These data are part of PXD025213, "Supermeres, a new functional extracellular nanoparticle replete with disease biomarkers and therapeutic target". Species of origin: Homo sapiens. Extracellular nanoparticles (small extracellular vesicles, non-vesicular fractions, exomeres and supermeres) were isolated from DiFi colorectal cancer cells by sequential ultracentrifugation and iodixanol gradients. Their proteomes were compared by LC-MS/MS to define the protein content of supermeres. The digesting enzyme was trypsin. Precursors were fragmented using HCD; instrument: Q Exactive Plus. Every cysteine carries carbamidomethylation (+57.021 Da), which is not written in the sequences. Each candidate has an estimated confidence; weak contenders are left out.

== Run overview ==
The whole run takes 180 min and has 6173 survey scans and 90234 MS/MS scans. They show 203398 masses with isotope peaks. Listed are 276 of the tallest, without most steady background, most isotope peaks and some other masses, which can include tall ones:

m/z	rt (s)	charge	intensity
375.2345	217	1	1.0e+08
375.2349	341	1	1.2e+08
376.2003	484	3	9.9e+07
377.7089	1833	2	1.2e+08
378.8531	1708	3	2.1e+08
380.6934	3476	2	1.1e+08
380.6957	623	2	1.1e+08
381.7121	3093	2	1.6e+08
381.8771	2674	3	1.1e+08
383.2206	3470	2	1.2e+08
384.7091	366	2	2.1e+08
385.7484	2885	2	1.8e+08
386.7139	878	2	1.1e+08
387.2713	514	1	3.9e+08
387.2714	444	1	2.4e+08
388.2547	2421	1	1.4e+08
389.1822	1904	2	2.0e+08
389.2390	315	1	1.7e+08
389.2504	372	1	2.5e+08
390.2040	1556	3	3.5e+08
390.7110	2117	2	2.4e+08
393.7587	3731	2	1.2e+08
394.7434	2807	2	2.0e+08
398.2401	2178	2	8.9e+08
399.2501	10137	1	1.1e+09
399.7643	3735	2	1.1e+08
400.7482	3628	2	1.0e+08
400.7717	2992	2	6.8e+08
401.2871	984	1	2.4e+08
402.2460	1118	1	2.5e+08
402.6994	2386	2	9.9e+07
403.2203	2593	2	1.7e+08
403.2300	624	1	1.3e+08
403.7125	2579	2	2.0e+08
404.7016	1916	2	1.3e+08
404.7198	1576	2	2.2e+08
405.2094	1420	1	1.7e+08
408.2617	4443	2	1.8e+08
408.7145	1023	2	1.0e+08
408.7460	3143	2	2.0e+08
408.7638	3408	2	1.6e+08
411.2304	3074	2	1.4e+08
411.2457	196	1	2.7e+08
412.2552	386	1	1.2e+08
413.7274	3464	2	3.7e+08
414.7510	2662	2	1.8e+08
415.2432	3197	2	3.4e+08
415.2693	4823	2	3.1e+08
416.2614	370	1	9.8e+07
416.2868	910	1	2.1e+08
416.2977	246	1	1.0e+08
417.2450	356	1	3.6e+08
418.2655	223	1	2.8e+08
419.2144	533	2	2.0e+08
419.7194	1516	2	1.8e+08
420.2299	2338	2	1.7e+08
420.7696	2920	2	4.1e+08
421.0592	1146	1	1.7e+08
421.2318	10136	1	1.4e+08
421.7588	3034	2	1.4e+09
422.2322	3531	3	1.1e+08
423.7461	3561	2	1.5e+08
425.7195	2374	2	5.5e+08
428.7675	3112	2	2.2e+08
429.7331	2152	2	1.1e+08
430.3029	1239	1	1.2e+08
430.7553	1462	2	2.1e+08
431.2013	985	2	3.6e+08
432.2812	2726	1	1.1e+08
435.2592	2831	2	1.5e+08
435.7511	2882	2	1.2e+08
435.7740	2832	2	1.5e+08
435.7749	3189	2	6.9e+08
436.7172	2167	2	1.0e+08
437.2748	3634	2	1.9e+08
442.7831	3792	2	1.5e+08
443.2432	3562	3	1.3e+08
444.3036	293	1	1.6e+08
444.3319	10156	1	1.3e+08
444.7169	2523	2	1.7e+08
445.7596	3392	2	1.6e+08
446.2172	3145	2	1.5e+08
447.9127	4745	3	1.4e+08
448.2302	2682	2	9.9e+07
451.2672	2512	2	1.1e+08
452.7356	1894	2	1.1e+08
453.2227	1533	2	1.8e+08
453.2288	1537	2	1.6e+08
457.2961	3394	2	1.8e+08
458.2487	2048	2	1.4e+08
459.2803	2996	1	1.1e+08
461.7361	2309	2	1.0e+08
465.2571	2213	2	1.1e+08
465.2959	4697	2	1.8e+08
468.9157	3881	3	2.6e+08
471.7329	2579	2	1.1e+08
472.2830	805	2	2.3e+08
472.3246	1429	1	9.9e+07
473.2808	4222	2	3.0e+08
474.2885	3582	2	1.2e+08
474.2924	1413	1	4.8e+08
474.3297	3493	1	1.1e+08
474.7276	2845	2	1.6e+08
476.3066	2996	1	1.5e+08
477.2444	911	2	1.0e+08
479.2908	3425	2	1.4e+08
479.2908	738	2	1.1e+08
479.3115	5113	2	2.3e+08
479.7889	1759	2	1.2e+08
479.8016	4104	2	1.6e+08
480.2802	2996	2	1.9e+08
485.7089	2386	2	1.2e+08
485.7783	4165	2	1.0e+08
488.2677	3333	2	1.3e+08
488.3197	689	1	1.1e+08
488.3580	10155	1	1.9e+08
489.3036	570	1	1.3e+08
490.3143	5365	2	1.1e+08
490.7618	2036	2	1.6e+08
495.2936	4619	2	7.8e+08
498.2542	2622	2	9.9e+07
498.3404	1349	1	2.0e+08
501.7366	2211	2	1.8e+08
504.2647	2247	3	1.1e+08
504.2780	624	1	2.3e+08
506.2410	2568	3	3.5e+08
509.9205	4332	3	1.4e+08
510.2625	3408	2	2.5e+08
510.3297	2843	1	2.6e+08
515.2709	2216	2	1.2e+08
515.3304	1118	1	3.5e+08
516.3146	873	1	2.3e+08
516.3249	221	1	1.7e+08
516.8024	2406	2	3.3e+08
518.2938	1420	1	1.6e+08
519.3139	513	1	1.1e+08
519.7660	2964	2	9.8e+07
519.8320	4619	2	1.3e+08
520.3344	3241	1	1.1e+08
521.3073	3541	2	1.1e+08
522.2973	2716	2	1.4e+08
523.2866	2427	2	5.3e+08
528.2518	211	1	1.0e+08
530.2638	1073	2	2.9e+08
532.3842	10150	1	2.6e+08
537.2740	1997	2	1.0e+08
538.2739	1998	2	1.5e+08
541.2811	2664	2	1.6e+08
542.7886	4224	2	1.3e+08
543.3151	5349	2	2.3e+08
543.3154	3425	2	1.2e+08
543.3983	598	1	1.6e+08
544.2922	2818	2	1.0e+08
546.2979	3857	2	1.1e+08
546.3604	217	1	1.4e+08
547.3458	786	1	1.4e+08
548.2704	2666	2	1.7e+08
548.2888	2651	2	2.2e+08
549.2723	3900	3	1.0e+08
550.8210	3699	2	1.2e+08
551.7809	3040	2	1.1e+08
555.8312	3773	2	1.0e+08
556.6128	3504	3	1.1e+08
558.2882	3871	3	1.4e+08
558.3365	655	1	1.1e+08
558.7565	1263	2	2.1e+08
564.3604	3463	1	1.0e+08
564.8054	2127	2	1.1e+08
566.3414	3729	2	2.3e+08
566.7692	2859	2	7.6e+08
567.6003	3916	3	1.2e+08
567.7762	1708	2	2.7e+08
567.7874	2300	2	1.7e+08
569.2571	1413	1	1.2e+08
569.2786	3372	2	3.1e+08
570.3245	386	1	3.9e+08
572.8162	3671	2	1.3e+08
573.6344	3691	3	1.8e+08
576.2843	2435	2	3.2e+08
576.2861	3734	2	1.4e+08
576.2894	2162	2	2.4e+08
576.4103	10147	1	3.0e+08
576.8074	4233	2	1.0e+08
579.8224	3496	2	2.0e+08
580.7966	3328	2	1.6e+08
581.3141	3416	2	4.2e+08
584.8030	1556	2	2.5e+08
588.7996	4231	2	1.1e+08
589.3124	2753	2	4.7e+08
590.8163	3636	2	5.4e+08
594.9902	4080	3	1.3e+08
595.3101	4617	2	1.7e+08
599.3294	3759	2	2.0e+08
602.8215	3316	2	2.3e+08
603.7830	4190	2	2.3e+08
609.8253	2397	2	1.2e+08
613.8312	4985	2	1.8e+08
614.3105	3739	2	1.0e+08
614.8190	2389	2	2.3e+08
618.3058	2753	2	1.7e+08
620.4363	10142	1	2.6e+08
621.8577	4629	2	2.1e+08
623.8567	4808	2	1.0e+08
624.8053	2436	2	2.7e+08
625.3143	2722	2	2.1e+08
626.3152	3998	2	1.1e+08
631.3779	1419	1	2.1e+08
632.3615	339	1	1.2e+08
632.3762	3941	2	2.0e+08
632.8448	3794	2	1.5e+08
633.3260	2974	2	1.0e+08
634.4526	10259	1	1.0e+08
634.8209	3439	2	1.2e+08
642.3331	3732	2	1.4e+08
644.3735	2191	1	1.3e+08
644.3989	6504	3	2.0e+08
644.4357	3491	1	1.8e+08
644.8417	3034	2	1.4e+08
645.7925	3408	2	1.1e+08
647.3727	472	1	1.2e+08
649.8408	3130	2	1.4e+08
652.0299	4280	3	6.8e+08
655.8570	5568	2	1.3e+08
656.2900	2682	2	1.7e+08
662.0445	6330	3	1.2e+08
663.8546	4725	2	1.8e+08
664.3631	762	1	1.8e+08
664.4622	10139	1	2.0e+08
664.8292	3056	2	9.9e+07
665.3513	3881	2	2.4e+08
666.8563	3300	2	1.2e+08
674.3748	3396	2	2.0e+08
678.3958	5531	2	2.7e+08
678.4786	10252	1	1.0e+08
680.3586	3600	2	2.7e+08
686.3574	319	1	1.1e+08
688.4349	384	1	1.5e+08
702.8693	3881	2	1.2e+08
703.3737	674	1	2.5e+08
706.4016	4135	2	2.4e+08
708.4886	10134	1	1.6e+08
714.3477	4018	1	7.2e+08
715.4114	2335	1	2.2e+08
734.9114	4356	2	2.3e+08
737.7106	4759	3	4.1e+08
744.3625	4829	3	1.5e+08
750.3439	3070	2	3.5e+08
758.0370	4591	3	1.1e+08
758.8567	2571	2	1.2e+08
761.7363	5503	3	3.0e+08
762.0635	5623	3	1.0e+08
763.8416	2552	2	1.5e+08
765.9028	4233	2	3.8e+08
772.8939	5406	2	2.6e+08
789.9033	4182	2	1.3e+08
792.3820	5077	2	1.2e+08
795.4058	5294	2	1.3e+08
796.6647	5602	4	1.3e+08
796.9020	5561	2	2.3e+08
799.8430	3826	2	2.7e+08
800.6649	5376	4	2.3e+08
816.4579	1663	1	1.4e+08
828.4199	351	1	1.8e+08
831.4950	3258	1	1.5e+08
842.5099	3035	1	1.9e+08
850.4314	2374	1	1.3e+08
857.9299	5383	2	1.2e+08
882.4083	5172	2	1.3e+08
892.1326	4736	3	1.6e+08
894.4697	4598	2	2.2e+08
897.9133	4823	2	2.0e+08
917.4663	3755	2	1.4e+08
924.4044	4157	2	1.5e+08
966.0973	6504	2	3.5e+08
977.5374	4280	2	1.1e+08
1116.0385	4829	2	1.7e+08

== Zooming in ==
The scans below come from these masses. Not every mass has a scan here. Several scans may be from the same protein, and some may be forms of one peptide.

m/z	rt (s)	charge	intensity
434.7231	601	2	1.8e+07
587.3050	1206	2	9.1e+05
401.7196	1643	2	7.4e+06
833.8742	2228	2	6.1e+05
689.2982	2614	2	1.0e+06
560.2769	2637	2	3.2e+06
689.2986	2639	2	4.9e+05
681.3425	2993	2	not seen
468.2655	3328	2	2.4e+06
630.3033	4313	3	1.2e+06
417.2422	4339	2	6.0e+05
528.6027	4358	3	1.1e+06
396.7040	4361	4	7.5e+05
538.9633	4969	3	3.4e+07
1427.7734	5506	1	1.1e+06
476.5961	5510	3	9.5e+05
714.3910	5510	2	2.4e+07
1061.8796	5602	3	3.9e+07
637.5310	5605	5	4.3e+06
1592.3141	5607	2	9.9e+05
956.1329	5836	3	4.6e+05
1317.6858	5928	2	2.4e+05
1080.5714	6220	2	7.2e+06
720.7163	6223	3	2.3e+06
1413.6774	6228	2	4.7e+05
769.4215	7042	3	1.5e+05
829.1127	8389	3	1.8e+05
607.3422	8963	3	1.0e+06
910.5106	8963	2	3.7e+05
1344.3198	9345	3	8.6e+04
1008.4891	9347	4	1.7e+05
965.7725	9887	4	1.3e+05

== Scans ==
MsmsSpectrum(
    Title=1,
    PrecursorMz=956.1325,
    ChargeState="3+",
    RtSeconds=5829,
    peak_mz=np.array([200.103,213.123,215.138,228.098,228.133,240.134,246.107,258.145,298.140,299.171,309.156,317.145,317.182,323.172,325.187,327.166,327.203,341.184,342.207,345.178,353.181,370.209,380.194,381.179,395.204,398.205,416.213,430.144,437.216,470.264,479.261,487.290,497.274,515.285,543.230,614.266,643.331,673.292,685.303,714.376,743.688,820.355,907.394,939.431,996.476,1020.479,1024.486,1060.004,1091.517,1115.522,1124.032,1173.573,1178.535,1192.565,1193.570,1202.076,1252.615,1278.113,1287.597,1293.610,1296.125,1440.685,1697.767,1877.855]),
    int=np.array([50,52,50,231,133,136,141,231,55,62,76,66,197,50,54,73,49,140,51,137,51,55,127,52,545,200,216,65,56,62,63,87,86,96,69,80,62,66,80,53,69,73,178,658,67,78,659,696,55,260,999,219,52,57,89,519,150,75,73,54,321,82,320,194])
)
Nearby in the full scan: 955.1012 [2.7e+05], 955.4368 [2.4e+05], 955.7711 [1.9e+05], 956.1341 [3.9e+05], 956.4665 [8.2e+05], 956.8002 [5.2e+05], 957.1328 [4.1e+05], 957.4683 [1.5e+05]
Sequences that fit: no peptide assigned

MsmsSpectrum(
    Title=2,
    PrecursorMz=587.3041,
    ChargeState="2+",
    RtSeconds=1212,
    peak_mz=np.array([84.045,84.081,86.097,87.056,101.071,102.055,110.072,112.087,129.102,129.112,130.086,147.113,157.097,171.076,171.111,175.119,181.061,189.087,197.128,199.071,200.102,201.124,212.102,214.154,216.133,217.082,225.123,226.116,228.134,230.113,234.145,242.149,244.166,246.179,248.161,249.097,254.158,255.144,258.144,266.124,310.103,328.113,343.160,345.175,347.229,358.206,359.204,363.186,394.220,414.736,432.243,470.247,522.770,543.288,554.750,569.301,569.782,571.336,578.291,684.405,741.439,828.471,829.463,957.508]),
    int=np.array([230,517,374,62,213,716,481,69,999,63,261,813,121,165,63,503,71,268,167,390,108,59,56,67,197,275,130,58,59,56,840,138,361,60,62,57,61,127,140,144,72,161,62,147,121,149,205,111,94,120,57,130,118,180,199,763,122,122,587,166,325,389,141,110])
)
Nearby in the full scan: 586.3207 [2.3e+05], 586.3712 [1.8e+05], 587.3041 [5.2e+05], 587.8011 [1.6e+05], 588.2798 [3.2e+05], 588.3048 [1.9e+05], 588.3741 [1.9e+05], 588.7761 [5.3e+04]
Sequences that fit: {"ESESGGLRPNK": 0.90}
Source protein: Mediator of RNA polymerase II transcription subunit 8 (MED8, Q96G25)
Labelled peaks: 84.045 immonium E-H2O, 84.081 immonium K-NH3, 86.097 immonium L/I, 87.056 immonium N, 102.055 a1, 112.087 immonium R-NH3, 129.102 y1-H2O, 129.112 immonium R, 130.086 y1-NH3, 147.113 y1, 189.087 a2, 199.071 b2-H2O, 217.082 b2, 228.134 internal GGL, 328.113 b3-H2O, 358.206 y3, 414.736 y8 2+, 470.247 y9-H2O 2+, 522.770 y10 2+, 578.291 parent-H2O 2+, 684.405 y6, 741.439 y7, 828.471 y8, 957.508 y9

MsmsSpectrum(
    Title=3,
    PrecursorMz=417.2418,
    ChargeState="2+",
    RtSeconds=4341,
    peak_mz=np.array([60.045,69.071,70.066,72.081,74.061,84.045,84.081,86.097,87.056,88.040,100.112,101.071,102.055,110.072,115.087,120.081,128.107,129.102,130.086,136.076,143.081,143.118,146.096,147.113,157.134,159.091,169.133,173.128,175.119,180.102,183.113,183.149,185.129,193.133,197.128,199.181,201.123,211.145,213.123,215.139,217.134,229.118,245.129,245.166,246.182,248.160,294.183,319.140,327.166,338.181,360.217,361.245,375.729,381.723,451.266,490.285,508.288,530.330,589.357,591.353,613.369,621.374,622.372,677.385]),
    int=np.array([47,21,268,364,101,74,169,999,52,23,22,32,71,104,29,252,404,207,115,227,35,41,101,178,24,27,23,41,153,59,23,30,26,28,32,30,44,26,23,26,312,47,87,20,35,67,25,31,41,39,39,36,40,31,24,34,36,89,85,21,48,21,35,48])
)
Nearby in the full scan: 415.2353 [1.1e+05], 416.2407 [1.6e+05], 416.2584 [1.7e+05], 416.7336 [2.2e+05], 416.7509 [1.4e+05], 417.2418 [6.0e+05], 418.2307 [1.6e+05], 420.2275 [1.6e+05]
Sequences that fit: {"(+26.02)-AFVELTK": 0.70, "something else": 0.30}
Source protein: Phosphoacetylglucosamine mutase (PGM3, O95394), if the peptide is right
Labelled peaks: 70.066 a1, 72.081 immonium V, 74.061 immonium T, 84.045 immonium E-H2O, 84.081 immonium K-NH3, 86.097 immonium L/I, 102.055 immonium E, 120.081 immonium F, 129.102 y1-H2O, 130.086 y1-NH3, 147.113 y1, 197.128 internal LT-H2O, 201.123 internal VE-CO, 215.139 internal LT, 217.134 a2, 229.118 internal VE, 245.129 b2, 248.160 y2, 361.245 y3, 490.285 y4, 589.357 y5

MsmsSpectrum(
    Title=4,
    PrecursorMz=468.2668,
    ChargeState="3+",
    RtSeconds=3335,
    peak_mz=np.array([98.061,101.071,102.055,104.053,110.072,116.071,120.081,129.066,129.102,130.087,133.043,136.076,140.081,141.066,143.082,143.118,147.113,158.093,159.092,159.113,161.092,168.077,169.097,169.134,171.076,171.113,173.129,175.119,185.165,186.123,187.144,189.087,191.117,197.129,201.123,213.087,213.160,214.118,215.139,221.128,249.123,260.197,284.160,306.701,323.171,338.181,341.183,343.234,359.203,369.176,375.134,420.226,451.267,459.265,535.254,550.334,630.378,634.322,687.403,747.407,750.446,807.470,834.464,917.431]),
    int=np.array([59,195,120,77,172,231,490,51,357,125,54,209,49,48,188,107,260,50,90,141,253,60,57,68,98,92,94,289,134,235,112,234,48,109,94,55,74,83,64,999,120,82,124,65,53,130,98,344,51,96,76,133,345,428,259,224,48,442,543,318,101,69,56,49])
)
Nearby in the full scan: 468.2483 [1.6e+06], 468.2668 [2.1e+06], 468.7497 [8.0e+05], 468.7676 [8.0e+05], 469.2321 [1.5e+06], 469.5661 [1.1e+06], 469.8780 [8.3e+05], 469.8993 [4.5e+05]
Sequences that fit: no confident match

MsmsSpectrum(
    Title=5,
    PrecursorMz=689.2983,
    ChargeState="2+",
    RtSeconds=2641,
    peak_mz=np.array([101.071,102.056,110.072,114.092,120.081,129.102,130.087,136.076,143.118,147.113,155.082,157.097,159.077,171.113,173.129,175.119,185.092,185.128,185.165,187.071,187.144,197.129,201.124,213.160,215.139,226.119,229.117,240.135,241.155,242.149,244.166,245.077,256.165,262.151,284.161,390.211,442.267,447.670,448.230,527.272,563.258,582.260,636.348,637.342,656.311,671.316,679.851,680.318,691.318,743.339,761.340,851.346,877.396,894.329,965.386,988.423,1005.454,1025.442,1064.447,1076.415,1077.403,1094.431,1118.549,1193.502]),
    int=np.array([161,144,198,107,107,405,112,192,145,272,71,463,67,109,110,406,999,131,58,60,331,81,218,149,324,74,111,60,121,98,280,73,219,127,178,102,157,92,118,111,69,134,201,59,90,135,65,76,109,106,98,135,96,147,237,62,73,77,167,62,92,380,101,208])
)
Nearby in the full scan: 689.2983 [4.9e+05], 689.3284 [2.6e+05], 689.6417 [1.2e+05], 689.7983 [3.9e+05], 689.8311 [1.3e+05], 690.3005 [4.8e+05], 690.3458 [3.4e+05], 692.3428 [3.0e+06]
Sequences that fit: {"(+26.02)-SAVENCQDSWR": 0.75, "something else": 0.25}
Source protein: 6-phosphogluconate dehydrogenase, decarboxylating (PGD, P52209), if the peptide is right
Labelled peaks: 101.071 immonium Q, 102.056 immonium E, 157.097 a2, 175.119 y1, 185.092 b2, 256.165 a3, 284.161 b3, 448.230 y3, 563.258 y4, 691.318 y5, 851.346 y6, 965.386 y7, 1076.415 y8-H2O, 1077.403 y8-NH3, 1094.431 y8, 1193.502 y9

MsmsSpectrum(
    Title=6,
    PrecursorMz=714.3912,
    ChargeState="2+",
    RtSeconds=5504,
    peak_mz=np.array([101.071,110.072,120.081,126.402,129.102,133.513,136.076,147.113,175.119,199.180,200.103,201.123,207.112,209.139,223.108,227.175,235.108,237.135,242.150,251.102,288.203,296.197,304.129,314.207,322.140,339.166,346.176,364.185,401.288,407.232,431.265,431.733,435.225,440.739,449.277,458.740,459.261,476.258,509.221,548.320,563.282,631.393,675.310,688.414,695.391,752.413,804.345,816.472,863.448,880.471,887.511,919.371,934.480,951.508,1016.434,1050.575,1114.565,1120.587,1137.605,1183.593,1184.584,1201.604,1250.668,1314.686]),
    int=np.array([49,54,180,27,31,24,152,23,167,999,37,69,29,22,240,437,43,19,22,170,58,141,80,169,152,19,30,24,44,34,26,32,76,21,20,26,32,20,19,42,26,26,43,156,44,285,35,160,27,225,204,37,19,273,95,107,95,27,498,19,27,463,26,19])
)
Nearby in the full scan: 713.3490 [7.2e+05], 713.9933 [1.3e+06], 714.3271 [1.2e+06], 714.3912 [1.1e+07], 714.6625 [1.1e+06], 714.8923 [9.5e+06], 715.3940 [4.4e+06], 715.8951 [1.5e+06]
Sequences that fit: {"IISYAQGFM(+15.99)LLR": 0.99}
Source protein: 6-phosphogluconate dehydrogenase, decarboxylating (PGD, P52209)
Labelled peaks: 101.071 immonium Q, 120.081 immonium F, 136.076 immonium Y, 175.119 y1, 199.180 a2, 200.103 internal AQ, 201.123 internal IS, 207.112 internal YA-CO, 223.108 internal SY-CO, 227.175 b2, 235.108 internal YA, 251.102 internal SY, 288.203 y2, 296.197 b3-H2O, 304.129 internal SYA-H2O, 314.207 b3, 322.140 internal SYA, 346.176 internal ISY-H2O, 364.185 internal ISY, 401.288 y3, 435.225 internal ISYA, 440.739 y7 2+, 459.261 b4-H2O, 476.258 y8 2+, 548.320 y4, 631.393 y5-CH4SO, 688.414 y6-CH4SO, 695.391 y5, 752.413 y6, 816.472 y7-CH4SO, 863.448 y7-NH3, 887.511 y8-CH4SO, 934.480 y8-NH3, 951.508 y8, 1050.575 y9-CH4SO, 1114.565 y9, 1137.605 y10-CH4SO, 1183.593 y10-H2O, 1184.584 y10-NH3, 1201.604 y10, 1314.686 y11

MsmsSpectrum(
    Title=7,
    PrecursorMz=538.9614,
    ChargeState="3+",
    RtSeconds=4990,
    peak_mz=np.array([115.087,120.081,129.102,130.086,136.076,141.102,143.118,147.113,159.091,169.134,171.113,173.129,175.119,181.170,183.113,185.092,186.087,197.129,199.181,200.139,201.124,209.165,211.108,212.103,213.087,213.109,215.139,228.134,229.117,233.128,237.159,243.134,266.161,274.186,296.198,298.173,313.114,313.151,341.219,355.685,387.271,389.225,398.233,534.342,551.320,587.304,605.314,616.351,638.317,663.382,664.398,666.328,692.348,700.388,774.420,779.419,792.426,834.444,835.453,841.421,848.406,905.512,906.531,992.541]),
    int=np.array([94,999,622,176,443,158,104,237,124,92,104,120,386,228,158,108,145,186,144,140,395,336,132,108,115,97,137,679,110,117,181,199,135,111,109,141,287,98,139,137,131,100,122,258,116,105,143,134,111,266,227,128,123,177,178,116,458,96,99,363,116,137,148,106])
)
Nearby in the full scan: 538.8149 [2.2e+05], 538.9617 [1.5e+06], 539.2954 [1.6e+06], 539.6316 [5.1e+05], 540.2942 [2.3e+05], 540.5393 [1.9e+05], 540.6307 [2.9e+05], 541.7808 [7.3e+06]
Sequences that fit: {"HKPYPSIEEFLVR": 0.99}
Source protein: Heparan sulfate glucosamine 3-O-sulfotransferase 1 (HS3ST1, O14792)
Labelled peaks: 120.081 immonium F, 136.076 immonium Y, 175.119 y1, 266.161 b2, 274.186 y2, 355.685 b6 2+, 387.271 y3, 534.342 y4, 605.314 b5-H2O, 663.382 y5, 692.348 b6-H2O, 774.420 y6-H2O, 792.426 y6, 905.512 y7, 992.541 y8

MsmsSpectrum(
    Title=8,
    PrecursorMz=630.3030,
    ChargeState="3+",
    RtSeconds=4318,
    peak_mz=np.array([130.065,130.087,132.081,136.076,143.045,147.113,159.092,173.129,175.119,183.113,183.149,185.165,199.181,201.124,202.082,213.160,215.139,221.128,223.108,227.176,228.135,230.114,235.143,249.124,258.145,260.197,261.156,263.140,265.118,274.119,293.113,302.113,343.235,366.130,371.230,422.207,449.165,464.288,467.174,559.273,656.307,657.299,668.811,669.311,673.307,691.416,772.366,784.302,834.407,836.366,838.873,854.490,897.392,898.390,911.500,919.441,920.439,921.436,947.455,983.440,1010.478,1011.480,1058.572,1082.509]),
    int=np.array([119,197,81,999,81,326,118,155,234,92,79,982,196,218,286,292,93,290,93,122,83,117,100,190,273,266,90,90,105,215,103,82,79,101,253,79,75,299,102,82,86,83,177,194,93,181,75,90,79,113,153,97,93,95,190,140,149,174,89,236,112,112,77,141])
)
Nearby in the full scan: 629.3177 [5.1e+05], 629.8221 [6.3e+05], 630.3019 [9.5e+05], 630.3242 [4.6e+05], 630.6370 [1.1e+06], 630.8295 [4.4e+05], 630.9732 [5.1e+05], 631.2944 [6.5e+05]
Sequences that fit: {"VLSDYTQVFYNHM(+15.99)QK": 0.99}
Source protein: Heparan sulfate glucosamine 3-O-sulfotransferase 1 (HS3ST1, O14792)
Labelled peaks: 130.087 y1-NH3, 136.076 immonium Y, 147.113 y1, 185.165 a2, 213.160 b2, 258.145 y2-NH3, 366.130 internal SDY, 422.207 y3, 467.174 internal SDYT, 656.307 y10 2+, 673.307 y5, 836.366 y6, 838.873 y13 2+, 919.441 y7-CH4SO, 920.439 y7-CH4SO 13C, 921.436 y7-CH4SO 13C2, 983.440 y7, 1082.509 y8

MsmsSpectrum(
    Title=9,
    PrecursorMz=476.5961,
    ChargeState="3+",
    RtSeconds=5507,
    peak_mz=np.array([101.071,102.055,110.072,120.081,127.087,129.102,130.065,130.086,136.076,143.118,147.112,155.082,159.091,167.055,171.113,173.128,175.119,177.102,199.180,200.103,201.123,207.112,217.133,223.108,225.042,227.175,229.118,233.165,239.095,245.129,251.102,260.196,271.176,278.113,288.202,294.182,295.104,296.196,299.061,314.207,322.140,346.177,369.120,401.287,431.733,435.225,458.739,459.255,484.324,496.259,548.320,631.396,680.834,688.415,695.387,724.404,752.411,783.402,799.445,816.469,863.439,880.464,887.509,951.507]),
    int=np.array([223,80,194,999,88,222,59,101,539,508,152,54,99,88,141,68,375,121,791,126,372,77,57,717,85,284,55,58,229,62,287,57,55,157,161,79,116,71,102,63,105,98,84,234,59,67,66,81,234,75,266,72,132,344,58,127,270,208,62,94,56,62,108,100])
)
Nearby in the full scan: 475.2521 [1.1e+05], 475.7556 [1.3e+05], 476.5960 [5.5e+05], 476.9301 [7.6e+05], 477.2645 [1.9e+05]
The same neutral mass as scan 6, in a different charge state and at about the same time. The peaks in common include scan 6's b3, y1, y2, y3, y4, y5, y6 and y8.
Sequences that fit: {"IISYAQGFM(+15.99)LLR": 0.99}
Source protein: 6-phosphogluconate dehydrogenase, decarboxylating (PGD, P52209)
Labelled peaks: 101.071 immonium Q, 120.081 immonium F, 136.076 immonium Y, 175.119 y1, 199.180 a2, 227.175 b2, 271.176 y2-NH3, 288.202 y2, 296.196 b3-H2O, 314.207 b3, 322.140 internal SYA, 401.287 y3, 435.225 internal ISYA, 459.255 b4-H2O, 484.324 y4-CH4SO, 548.320 y4, 631.396 y5-CH4SO, 688.415 y6-CH4SO, 695.387 y5, 752.411 y6, 816.469 y7-CH4SO, 880.464 b8, 887.509 y8-CH4SO, 951.507 y8

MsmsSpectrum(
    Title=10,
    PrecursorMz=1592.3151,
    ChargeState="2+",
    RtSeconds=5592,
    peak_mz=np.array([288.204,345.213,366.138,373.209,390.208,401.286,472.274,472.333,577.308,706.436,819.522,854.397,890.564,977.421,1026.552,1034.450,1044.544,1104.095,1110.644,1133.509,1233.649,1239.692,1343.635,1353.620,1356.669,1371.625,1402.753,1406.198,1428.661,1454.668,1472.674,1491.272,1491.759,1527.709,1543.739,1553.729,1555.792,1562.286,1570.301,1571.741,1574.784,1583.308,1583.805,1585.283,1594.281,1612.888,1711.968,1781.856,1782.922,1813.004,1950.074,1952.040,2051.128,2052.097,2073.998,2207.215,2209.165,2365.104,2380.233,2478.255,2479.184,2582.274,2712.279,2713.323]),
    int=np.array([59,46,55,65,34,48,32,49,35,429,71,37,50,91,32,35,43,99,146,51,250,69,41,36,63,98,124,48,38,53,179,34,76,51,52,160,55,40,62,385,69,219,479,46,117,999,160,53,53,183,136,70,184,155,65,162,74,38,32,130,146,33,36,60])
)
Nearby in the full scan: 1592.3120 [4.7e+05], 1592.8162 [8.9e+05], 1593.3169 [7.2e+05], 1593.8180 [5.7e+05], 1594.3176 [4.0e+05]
Sequences that fit: {"TTGIVMDSGDGVTHTVPIYEGYALPHAILR": 0.99}
Source protein: Actin, cytoplasmic 2 (ACTG1, P63261) (or a close relative)
Labelled peaks: 288.204 y2, 345.213 a4, 373.209 b4, 401.286 y3, 472.274 b5, 472.333 y4, 706.436 y6, 819.522 y7, 890.564 y8, 977.421 b10, 1034.450 b11, 1104.095 y20 2+, 1110.644 y10, 1133.509 b12, 1233.649 y23 2+, 1239.692 y11, 1343.635 a14, 1353.620 b14-H2O, 1356.669 b26 2+, 1371.625 b14, 1402.753 y12, 1406.198 y26 2+, 1454.668 b15-H2O, 1472.674 b15, 1491.272 y28 2+, 1543.739 a16, 1553.729 b16-H2O, 1571.741 b16, 1583.308 parent-H2O 2+, 1583.805 parent-NH3 2+, 1612.888 y14, 1711.968 y15, 1781.856 b18, 1813.004 y16, 1950.074 y17, 2051.128 y18, 2073.998 b20, 2207.215 y20, 2365.104 b23, 2712.279 b26

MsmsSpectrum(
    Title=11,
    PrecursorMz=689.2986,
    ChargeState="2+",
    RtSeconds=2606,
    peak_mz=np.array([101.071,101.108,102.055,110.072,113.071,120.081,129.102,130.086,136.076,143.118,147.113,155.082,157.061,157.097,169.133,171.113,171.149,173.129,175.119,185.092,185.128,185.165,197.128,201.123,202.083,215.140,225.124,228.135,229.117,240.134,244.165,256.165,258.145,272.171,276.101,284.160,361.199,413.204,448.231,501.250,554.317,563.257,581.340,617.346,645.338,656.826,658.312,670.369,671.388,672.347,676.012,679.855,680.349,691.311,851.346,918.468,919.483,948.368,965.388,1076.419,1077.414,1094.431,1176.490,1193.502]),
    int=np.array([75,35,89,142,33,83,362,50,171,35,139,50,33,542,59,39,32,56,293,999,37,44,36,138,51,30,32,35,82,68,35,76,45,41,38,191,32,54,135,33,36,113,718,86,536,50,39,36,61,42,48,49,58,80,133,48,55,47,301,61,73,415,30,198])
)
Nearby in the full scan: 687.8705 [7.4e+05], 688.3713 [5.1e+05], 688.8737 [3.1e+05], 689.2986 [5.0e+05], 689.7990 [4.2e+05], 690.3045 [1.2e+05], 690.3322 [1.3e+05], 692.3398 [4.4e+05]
Sequences that fit: {"(+26.02)-SAVENCQDSWR": 0.80, "something else": 0.20}
Source protein: 6-phosphogluconate dehydrogenase, decarboxylating (PGD, P52209), if the peptide is right
Labelled peaks: 101.071 immonium Q, 102.055 immonium E, 143.118 internal AV-CO, 157.097 a2, 171.113 internal AV, 175.119 y1, 185.092 b2, 201.123 internal VE-CO, 229.117 internal VE, 256.165 a3, 284.160 b3, 361.199 y2, 413.204 b4, 448.231 y3, 563.257 y4, 691.311 y5, 851.346 y6, 948.368 y7-NH3, 965.388 y7, 1076.419 y8-H2O, 1077.414 y8-NH3, 1094.431 y8, 1193.502 y9

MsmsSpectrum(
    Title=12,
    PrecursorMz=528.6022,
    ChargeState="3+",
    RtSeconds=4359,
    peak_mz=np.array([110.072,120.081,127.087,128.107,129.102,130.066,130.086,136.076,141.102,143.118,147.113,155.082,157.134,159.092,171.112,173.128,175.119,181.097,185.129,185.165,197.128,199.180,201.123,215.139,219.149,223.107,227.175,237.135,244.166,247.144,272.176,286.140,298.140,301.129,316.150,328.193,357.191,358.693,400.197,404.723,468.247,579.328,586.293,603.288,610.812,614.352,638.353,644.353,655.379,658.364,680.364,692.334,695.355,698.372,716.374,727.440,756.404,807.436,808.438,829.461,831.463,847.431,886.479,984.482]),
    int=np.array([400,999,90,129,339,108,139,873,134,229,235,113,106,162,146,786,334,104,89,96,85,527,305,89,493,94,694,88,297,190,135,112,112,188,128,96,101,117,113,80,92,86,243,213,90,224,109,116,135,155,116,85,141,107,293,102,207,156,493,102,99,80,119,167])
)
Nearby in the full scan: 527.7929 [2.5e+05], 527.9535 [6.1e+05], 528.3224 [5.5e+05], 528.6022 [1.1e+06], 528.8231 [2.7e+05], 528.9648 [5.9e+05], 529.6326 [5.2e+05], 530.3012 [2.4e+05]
Sequences that fit: {"SLYHVHMQNWLR": 0.99}
Source protein: Heparan sulfate glucosamine 3-O-sulfotransferase 1 (HS3ST1, O14792)
Labelled peaks: 110.072 immonium H, 136.076 immonium Y, 159.092 immonium W, 173.128 a2, 175.119 y1, 201.123 b2, 358.693 y5 2+, 400.197 internal YHV, 610.812 y9 2+, 692.334 y10 2+, 716.374 y5, 847.431 y6, 984.482 y7

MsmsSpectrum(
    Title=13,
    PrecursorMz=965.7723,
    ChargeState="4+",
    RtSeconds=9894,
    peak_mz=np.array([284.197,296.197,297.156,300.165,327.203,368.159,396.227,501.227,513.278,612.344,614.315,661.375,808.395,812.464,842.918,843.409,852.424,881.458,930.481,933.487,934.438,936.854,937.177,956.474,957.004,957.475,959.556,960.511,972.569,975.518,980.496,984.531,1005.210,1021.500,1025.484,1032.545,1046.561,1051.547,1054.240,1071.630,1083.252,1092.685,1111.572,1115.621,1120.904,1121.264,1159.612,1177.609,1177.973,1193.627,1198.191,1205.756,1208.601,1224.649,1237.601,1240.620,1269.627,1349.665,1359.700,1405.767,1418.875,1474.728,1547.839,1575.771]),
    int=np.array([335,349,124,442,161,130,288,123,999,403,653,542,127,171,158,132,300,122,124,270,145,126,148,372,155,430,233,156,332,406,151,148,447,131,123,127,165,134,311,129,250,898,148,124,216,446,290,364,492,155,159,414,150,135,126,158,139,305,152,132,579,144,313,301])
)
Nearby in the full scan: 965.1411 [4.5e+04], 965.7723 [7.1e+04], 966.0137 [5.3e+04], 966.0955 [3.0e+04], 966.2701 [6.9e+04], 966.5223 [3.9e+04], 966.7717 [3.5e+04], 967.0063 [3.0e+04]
Sequences that fit: none found

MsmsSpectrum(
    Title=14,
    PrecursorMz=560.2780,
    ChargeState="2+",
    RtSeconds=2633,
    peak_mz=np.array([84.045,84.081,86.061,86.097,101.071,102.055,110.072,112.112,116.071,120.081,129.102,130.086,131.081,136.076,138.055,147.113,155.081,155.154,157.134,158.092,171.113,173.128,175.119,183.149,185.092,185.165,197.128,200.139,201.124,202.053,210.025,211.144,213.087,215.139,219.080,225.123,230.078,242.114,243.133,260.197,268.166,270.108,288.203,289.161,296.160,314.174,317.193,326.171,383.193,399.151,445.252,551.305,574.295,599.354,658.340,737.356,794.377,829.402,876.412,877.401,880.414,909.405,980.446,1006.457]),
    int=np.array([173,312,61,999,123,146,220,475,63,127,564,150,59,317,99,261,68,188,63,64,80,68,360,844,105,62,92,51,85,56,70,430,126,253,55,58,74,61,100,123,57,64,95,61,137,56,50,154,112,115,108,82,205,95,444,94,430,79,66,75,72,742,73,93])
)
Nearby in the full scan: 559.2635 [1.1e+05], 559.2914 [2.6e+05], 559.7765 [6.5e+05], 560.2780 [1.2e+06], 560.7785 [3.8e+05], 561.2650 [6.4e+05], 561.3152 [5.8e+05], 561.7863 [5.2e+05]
Sequences that fit: none found

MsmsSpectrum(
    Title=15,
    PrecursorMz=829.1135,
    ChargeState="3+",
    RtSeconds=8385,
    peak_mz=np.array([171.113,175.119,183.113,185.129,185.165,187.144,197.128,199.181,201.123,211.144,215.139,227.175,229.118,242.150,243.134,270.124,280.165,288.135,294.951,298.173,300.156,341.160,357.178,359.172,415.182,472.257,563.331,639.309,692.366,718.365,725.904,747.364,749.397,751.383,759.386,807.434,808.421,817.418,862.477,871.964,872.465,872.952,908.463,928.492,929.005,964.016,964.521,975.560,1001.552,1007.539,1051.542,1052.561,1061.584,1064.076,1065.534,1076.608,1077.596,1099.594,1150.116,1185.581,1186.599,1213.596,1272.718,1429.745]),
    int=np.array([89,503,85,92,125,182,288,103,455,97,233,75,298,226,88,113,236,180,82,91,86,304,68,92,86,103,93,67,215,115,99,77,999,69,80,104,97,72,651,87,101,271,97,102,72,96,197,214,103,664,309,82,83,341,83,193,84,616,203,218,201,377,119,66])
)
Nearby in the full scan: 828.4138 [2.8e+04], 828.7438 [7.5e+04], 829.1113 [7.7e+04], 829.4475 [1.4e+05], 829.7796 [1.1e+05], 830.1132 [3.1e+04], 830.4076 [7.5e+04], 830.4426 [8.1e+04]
Sequences that fit: unknown

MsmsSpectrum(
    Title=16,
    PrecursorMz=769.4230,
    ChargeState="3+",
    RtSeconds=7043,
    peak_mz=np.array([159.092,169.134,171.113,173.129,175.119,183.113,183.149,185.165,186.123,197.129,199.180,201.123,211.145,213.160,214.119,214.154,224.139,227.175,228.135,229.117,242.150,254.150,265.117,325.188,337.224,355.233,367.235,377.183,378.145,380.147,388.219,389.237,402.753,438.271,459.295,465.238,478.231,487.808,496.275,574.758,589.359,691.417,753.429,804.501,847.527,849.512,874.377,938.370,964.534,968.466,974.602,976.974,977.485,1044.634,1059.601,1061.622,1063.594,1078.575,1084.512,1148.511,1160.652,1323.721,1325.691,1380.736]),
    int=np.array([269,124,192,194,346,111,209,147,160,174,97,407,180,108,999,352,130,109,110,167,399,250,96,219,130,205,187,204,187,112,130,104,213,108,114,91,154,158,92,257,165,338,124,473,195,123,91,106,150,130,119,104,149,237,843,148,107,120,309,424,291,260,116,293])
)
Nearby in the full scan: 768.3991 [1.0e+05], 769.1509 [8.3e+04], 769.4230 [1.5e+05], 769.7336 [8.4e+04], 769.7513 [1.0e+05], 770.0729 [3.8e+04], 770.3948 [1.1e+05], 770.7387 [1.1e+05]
Sequences that fit: {"(+26.02)-LNLPINIIGLAPLCENM(+15.99)PSGK": 0.35, "something else": 0.65}
Source protein: Cytosol aminopeptidase (LAP3, P28838), if the peptide is right
Labelled peaks: 186.123 y2-H2O, 254.150 b2, 367.235 b3, 388.219 y4, 574.758 y10 2+, 691.417 b6, 804.501 b7, 874.377 y8-CH4SO, 938.370 y8, 974.602 b9, 1084.512 y10-CH4SO, 1148.511 y10

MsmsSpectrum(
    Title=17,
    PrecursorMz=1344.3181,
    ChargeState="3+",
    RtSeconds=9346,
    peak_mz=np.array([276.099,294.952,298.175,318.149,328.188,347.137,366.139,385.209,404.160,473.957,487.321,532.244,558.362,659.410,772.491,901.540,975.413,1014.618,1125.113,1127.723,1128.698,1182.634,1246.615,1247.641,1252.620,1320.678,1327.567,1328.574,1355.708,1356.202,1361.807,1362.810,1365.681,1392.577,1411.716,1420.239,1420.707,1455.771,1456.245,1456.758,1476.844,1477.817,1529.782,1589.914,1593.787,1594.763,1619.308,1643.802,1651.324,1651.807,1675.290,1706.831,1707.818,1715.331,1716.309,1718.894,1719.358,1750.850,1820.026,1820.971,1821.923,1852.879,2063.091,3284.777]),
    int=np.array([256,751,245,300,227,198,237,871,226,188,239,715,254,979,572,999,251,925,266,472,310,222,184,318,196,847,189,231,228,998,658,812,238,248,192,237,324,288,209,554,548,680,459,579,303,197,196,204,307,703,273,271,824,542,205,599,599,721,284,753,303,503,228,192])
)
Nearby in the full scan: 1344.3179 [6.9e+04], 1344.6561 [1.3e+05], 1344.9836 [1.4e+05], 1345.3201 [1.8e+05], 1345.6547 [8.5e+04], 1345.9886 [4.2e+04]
Sequences that fit: {"DVLGM(+15.99)AQDEM(+15.99)AQAFEDWNKTELDSFLIEITANILK": 0.99}
Source protein: 6-phosphogluconate dehydrogenase, decarboxylating (PGD, P52209)
Labelled peaks: 318.149 internal LGM(+15.99), 328.188 b3, 347.137 internal M(+15.99)AQ, 385.209 b4, 404.160 internal GM(+15.99)AQ, 487.321 y4, 532.244 b5, 558.362 y5, 659.410 y6, 772.491 y7, 901.540 y8, 975.413 b9, 1014.618 y9, 1328.574 b13-CH4SO, 1355.708 y23 2+, 1361.807 y12, 1362.810 y12 13C, 1392.577 b13, 1476.844 y13, 1589.914 y14, 1820.026 y16

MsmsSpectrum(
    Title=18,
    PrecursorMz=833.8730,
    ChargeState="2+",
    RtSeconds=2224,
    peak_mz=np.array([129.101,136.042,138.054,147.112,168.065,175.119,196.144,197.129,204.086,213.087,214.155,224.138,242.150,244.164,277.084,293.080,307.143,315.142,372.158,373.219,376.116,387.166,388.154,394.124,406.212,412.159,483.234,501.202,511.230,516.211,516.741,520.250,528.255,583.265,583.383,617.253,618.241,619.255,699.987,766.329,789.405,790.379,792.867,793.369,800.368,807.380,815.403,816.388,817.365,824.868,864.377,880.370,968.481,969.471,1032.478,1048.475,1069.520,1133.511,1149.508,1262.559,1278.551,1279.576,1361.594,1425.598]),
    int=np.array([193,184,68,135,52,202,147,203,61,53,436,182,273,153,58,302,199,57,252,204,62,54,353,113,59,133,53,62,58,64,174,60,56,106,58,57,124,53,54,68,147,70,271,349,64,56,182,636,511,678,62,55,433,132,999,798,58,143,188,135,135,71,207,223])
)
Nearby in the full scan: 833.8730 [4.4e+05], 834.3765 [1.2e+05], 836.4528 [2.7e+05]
Sequences that fit: {"QLM(+15.99)ETPANEM(+31.99)TPTR": 0.90}
Source protein: Cytosol aminopeptidase (LAP3, P28838)
Labelled peaks: 175.119 y1, 214.155 a2, 224.138 b2-H2O, 242.150 b2, 372.158 b3-NH3, 373.219 y3, 376.116 internal EM(+31.99)T-H2O, 394.124 internal EM(+31.99)T, 501.202 b4-NH3, 766.329 y6, 824.868 parent-H2O 2+, 880.370 y7, 1048.475 y9, 1149.508 y10, 1278.551 y11, 1361.594 y12-CH4SO, 1425.598 y12

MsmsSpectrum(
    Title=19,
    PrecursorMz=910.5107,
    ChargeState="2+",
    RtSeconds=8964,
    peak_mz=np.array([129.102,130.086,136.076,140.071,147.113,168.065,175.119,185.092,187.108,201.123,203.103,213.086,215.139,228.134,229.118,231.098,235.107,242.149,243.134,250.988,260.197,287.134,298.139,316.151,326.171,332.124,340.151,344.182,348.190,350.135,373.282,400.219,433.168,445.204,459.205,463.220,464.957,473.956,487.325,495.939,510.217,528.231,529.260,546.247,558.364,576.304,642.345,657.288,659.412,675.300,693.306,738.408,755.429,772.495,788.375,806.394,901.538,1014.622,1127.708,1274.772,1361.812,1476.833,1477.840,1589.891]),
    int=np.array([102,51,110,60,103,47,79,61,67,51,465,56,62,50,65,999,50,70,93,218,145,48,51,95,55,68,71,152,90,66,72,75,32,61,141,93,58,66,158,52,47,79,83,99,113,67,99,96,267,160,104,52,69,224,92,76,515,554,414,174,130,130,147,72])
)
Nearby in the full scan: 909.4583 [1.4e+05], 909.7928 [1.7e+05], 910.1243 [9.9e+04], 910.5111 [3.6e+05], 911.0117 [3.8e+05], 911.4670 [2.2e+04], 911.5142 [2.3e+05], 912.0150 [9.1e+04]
Compared with scan 17, this peptide measures about 2210.93 Da lighter. The peaks in common include that scan's y4, y5, y6, y7, y8, y9, y12 and y13.
Sequences that fit: {"TELDSFLIEITANILK": 0.99}
Source protein: 6-phosphogluconate dehydrogenase, decarboxylating (PGD, P52209)
Labelled peaks: 129.102 y1-H2O, 130.086 y1-NH3, 147.113 y1, 201.123 internal LD-CO, 203.103 a2, 213.086 b2-H2O, 215.139 internal IT, 228.134 internal NI, 229.118 internal LD, 231.098 b2, 235.107 internal SF, 243.134 internal EL, 260.197 y2, 287.134 internal TAN, 298.139 internal LDS-H2O, 316.151 internal LDS, 326.171 b3-H2O, 332.124 internal DSF-H2O, 344.182 b3, 348.190 internal SFL, 350.135 internal DSF, 373.282 y3, 400.219 internal ITAN, 459.205 b4, 463.220 internal LDSF, 487.325 y4, 528.231 b5-H2O, 546.247 b5, 558.364 y5, 659.412 y6, 675.300 b6-H2O, 693.306 b6, 772.495 y7, 788.375 b7-H2O, 806.394 b7, 901.538 y8, 1014.622 y9, 1127.708 y10, 1274.772 y11, 1361.812 y12, 1476.833 y13, 1477.840 y13 13C

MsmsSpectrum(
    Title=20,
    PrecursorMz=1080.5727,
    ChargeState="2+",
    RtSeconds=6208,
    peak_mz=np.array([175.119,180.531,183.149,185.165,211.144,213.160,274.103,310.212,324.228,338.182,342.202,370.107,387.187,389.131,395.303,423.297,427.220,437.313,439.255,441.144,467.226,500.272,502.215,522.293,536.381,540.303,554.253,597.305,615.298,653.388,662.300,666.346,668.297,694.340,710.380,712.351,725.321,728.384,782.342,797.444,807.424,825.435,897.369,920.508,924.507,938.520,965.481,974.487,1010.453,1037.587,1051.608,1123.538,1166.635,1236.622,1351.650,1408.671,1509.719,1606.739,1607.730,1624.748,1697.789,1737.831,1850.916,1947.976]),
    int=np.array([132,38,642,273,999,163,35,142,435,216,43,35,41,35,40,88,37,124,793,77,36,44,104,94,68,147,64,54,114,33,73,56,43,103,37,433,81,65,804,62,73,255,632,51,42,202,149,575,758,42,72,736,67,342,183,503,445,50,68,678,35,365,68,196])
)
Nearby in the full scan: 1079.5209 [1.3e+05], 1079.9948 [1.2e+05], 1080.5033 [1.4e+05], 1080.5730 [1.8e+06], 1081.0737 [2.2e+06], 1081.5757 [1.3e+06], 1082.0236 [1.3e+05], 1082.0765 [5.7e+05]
Sequences that fit: {"LVPLLDTGDIIIDGGNSEYR": 0.99}
Source protein: 6-phosphogluconate dehydrogenase, decarboxylating (PGD, P52209)
Labelled peaks: 175.119 y1, 183.149 internal PL-CO, 185.165 a2, 211.144 internal PL, 213.160 b2, 274.103 internal DTG, 310.212 b3, 324.228 internal PLL, 338.182 y2, 342.202 internal LLD, 387.187 internal LDTG, 389.131 internal DTGD, 395.303 a4, 423.297 b4, 439.255 internal PLLD, 467.226 y3, 536.381 b5, 540.303 internal PLLDT, 554.253 y4, 668.297 y5, 725.321 y6, 782.342 y7, 897.369 y8, 924.507 b9, 965.481 y18-H2O 2+, 974.487 y18 2+, 1010.453 y9, 1037.587 b10, 1123.538 y10, 1236.622 y11, 1351.650 y12, 1408.671 y13, 1509.719 y14, 1606.739 y15-H2O, 1607.730 y15-NH3, 1624.748 y15, 1737.831 y16, 1850.916 y17, 1947.976 y18

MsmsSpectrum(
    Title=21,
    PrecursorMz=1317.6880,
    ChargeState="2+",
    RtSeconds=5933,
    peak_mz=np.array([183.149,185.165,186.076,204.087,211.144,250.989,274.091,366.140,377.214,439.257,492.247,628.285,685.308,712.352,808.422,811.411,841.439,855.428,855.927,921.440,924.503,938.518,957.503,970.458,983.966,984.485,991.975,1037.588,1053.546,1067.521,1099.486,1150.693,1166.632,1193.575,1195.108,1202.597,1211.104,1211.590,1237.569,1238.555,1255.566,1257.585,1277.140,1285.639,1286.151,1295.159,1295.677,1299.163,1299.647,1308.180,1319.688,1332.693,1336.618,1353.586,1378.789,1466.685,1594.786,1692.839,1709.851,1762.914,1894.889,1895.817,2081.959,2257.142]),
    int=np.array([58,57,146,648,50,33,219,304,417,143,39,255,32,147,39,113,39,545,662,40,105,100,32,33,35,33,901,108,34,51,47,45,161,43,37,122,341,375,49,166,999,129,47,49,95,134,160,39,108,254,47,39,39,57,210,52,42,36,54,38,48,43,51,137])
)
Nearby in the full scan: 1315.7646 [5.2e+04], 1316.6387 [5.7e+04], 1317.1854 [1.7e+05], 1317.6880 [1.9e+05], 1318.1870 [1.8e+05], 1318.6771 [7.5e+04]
Sequences that fit: {"LVPLLDTGDIIIDGGNSEYRDTTR selected as M+1": 0.90}
Source protein: 6-phosphogluconate dehydrogenase, decarboxylating (PGD, P52209)
Labelled peaks: 183.149 internal PL-CO, 185.165 a2, 211.144 internal PL, 377.214 y3, 439.257 internal PLLD, 492.247 y4, 811.411 y6, 855.428 y15 2+, 855.927 y15 2+ 13C, 924.503 b9, 991.975 y18 2+, 1037.588 b10, 1150.693 b11, 1202.597 y22-NH3 2+, 1211.104 y22 2+, 1237.569 y11-H2O, 1238.555 y11-NH3, 1255.566 y11, 1308.180 parent-H2O 2+, 1353.586 y12-NH3, 1378.789 b13, 1692.839 y15-NH3, 1709.851 y15, 2257.142 b21

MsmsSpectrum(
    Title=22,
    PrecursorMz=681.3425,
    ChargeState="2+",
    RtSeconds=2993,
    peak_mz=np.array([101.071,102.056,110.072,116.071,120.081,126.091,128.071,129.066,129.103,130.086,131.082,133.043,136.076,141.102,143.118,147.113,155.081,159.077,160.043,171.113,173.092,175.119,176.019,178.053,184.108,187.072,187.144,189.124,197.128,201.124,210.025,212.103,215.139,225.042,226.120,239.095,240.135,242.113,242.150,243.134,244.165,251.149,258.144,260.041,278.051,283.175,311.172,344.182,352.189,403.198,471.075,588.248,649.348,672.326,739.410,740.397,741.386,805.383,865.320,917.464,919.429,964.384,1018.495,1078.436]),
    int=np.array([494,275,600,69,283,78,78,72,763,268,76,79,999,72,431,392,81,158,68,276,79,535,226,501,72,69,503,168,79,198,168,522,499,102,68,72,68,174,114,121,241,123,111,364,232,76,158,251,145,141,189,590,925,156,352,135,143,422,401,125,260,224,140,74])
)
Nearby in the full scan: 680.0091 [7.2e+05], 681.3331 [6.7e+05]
Sequences that fit: {"TLEVNPM(+15.99)TGEVR": 0.90}
Source protein: Protocadherin beta-16 (PCDHB16, Q9NRJ7)
Labelled peaks: 102.056 immonium E, 175.119 y1, 187.144 a2, 197.128 b2-H2O, 215.139 b2, 344.182 b3, 403.198 y7 2+, 741.386 y7-CH4SO, 805.383 y7, 919.429 y8, 1018.495 y9

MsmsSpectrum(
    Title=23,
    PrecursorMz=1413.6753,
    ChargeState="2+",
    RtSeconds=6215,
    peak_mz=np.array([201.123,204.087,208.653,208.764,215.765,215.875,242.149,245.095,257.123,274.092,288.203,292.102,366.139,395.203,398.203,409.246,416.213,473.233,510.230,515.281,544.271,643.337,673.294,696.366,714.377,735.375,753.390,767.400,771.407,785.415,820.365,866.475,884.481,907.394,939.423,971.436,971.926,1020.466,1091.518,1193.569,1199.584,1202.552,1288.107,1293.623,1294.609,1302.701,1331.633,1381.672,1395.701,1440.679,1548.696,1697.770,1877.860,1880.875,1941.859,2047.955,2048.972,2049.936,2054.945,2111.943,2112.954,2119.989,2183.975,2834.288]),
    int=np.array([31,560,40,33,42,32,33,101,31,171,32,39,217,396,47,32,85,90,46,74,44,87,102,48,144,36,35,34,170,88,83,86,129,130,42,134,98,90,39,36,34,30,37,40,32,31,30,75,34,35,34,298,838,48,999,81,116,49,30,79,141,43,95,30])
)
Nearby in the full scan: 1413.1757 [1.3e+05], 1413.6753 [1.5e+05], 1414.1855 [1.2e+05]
Sequences that fit: {"AVSTGVQAGIPM(+15.99)PCFTTALSFYDGYR selected as M+1": 0.99}
Source protein: 6-phosphogluconate dehydrogenase, decarboxylating (PGD, P52209)
Labelled peaks: 201.123 internal LS, 242.149 internal AGI, 245.095 internal PM(+15.99), 257.123 internal QAG, 395.203 y3, 398.203 b5-H2O, 416.213 b5, 510.230 y4, 515.281 b6, 643.337 b7, 673.294 y5, 696.366 b8-H2O, 714.377 b8, 753.390 b9-H2O, 771.407 b9, 820.365 y6, 866.475 b10-H2O, 884.481 b10, 907.394 y7, 939.423 y16-CH4SO 2+, 971.436 y16 2+, 1020.466 y8, 1091.518 y9, 1293.623 y11, 1440.679 y12, 1697.770 y14, 1877.860 y16-CH4SO, 1941.859 y16, 2047.955 y18-CH4SO, 2048.972 y18-CH4SO 13C, 2054.945 y17, 2111.943 y18, 2112.954 y18 13C

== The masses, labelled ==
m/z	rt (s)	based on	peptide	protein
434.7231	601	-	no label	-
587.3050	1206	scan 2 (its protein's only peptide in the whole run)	ESESGGLRPNK	MED8 (rests on one peptide)
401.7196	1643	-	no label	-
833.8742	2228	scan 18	QLM(+15.99)ETPANEM(+31.99)TPTR	LAP3
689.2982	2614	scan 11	(+26.02)-SAVENCQDSWR (uncertain)	PGD, if the peptide is right
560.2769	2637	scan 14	no label	-
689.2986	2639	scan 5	(+26.02)-SAVENCQDSWR (uncertain)	PGD, if the peptide is right
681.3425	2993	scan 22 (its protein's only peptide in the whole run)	TLEVNPM(+15.99)TGEVR	PCDHB16 (rests on one peptide)
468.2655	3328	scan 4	no label	-
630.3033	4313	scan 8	VLSDYTQVFYNHM(+15.99)QK	HS3ST1
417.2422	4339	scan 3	(+26.02)-AFVELTK (uncertain)	PGM3, if the peptide is right
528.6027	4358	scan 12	SLYHVHMQNWLR	HS3ST1
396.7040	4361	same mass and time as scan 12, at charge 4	SLYHVHMQNWLR	HS3ST1
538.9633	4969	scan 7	HKPYPSIEEFLVR	HS3ST1
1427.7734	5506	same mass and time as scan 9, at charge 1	IISYAQGFM(+15.99)LLR	PGD
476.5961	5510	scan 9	IISYAQGFM(+15.99)LLR	PGD
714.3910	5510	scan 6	IISYAQGFM(+15.99)LLR	PGD
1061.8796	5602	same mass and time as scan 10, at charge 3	TTGIVMDSGDGVTHTVPIYEGYALPHAILR	ACTG1 (or a close relative)
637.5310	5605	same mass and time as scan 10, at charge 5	TTGIVMDSGDGVTHTVPIYEGYALPHAILR	ACTG1 (or a close relative)
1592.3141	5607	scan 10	TTGIVMDSGDGVTHTVPIYEGYALPHAILR	ACTG1 (or a close relative)
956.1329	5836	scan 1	no label	-
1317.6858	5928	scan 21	LVPLLDTGDIIIDGGNSEYRDTTR selected as M+1	PGD
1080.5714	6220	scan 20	LVPLLDTGDIIIDGGNSEYR	PGD
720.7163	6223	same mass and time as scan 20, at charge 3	LVPLLDTGDIIIDGGNSEYR	PGD
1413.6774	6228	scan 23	AVSTGVQAGIPM(+15.99)PCFTTALSFYDGYR selected as M+1	PGD
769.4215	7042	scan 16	(+26.02)-LNLPINIIGLAPLCENM(+15.99)PSGK (only a guess)	LAP3, if the peptide is right
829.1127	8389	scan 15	no label	-
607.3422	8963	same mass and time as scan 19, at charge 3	TELDSFLIEITANILK	PGD
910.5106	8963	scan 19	TELDSFLIEITANILK	PGD
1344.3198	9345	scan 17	DVLGM(+15.99)AQDEM(+15.99)AQAFEDWNKTELDSFLIEITANILK	PGD
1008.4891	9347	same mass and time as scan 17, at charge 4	DVLGM(+15.99)AQDEM(+15.99)AQAFEDWNKTELDSFLIEITANILK	PGD
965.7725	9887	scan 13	no label	-

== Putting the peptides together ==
- Scans 6, 9, 17, 19, 20, 21 and 23: 6 peptides of 6-phosphogluconate dehydrogenase, decarboxylating (PGD, P52209). These scans cover residues 88-111, 207-241, 332-343 and 409-434 of its 483 residues. Scans 5 and 11 may belong here too.
- Scans 7, 8 and 12: 3 peptides of Heparan sulfate glucosamine 3-O-sulfotransferase 1 (HS3ST1, O14792). These scans cover residues 153-180 and 194-205 of its 307 residues.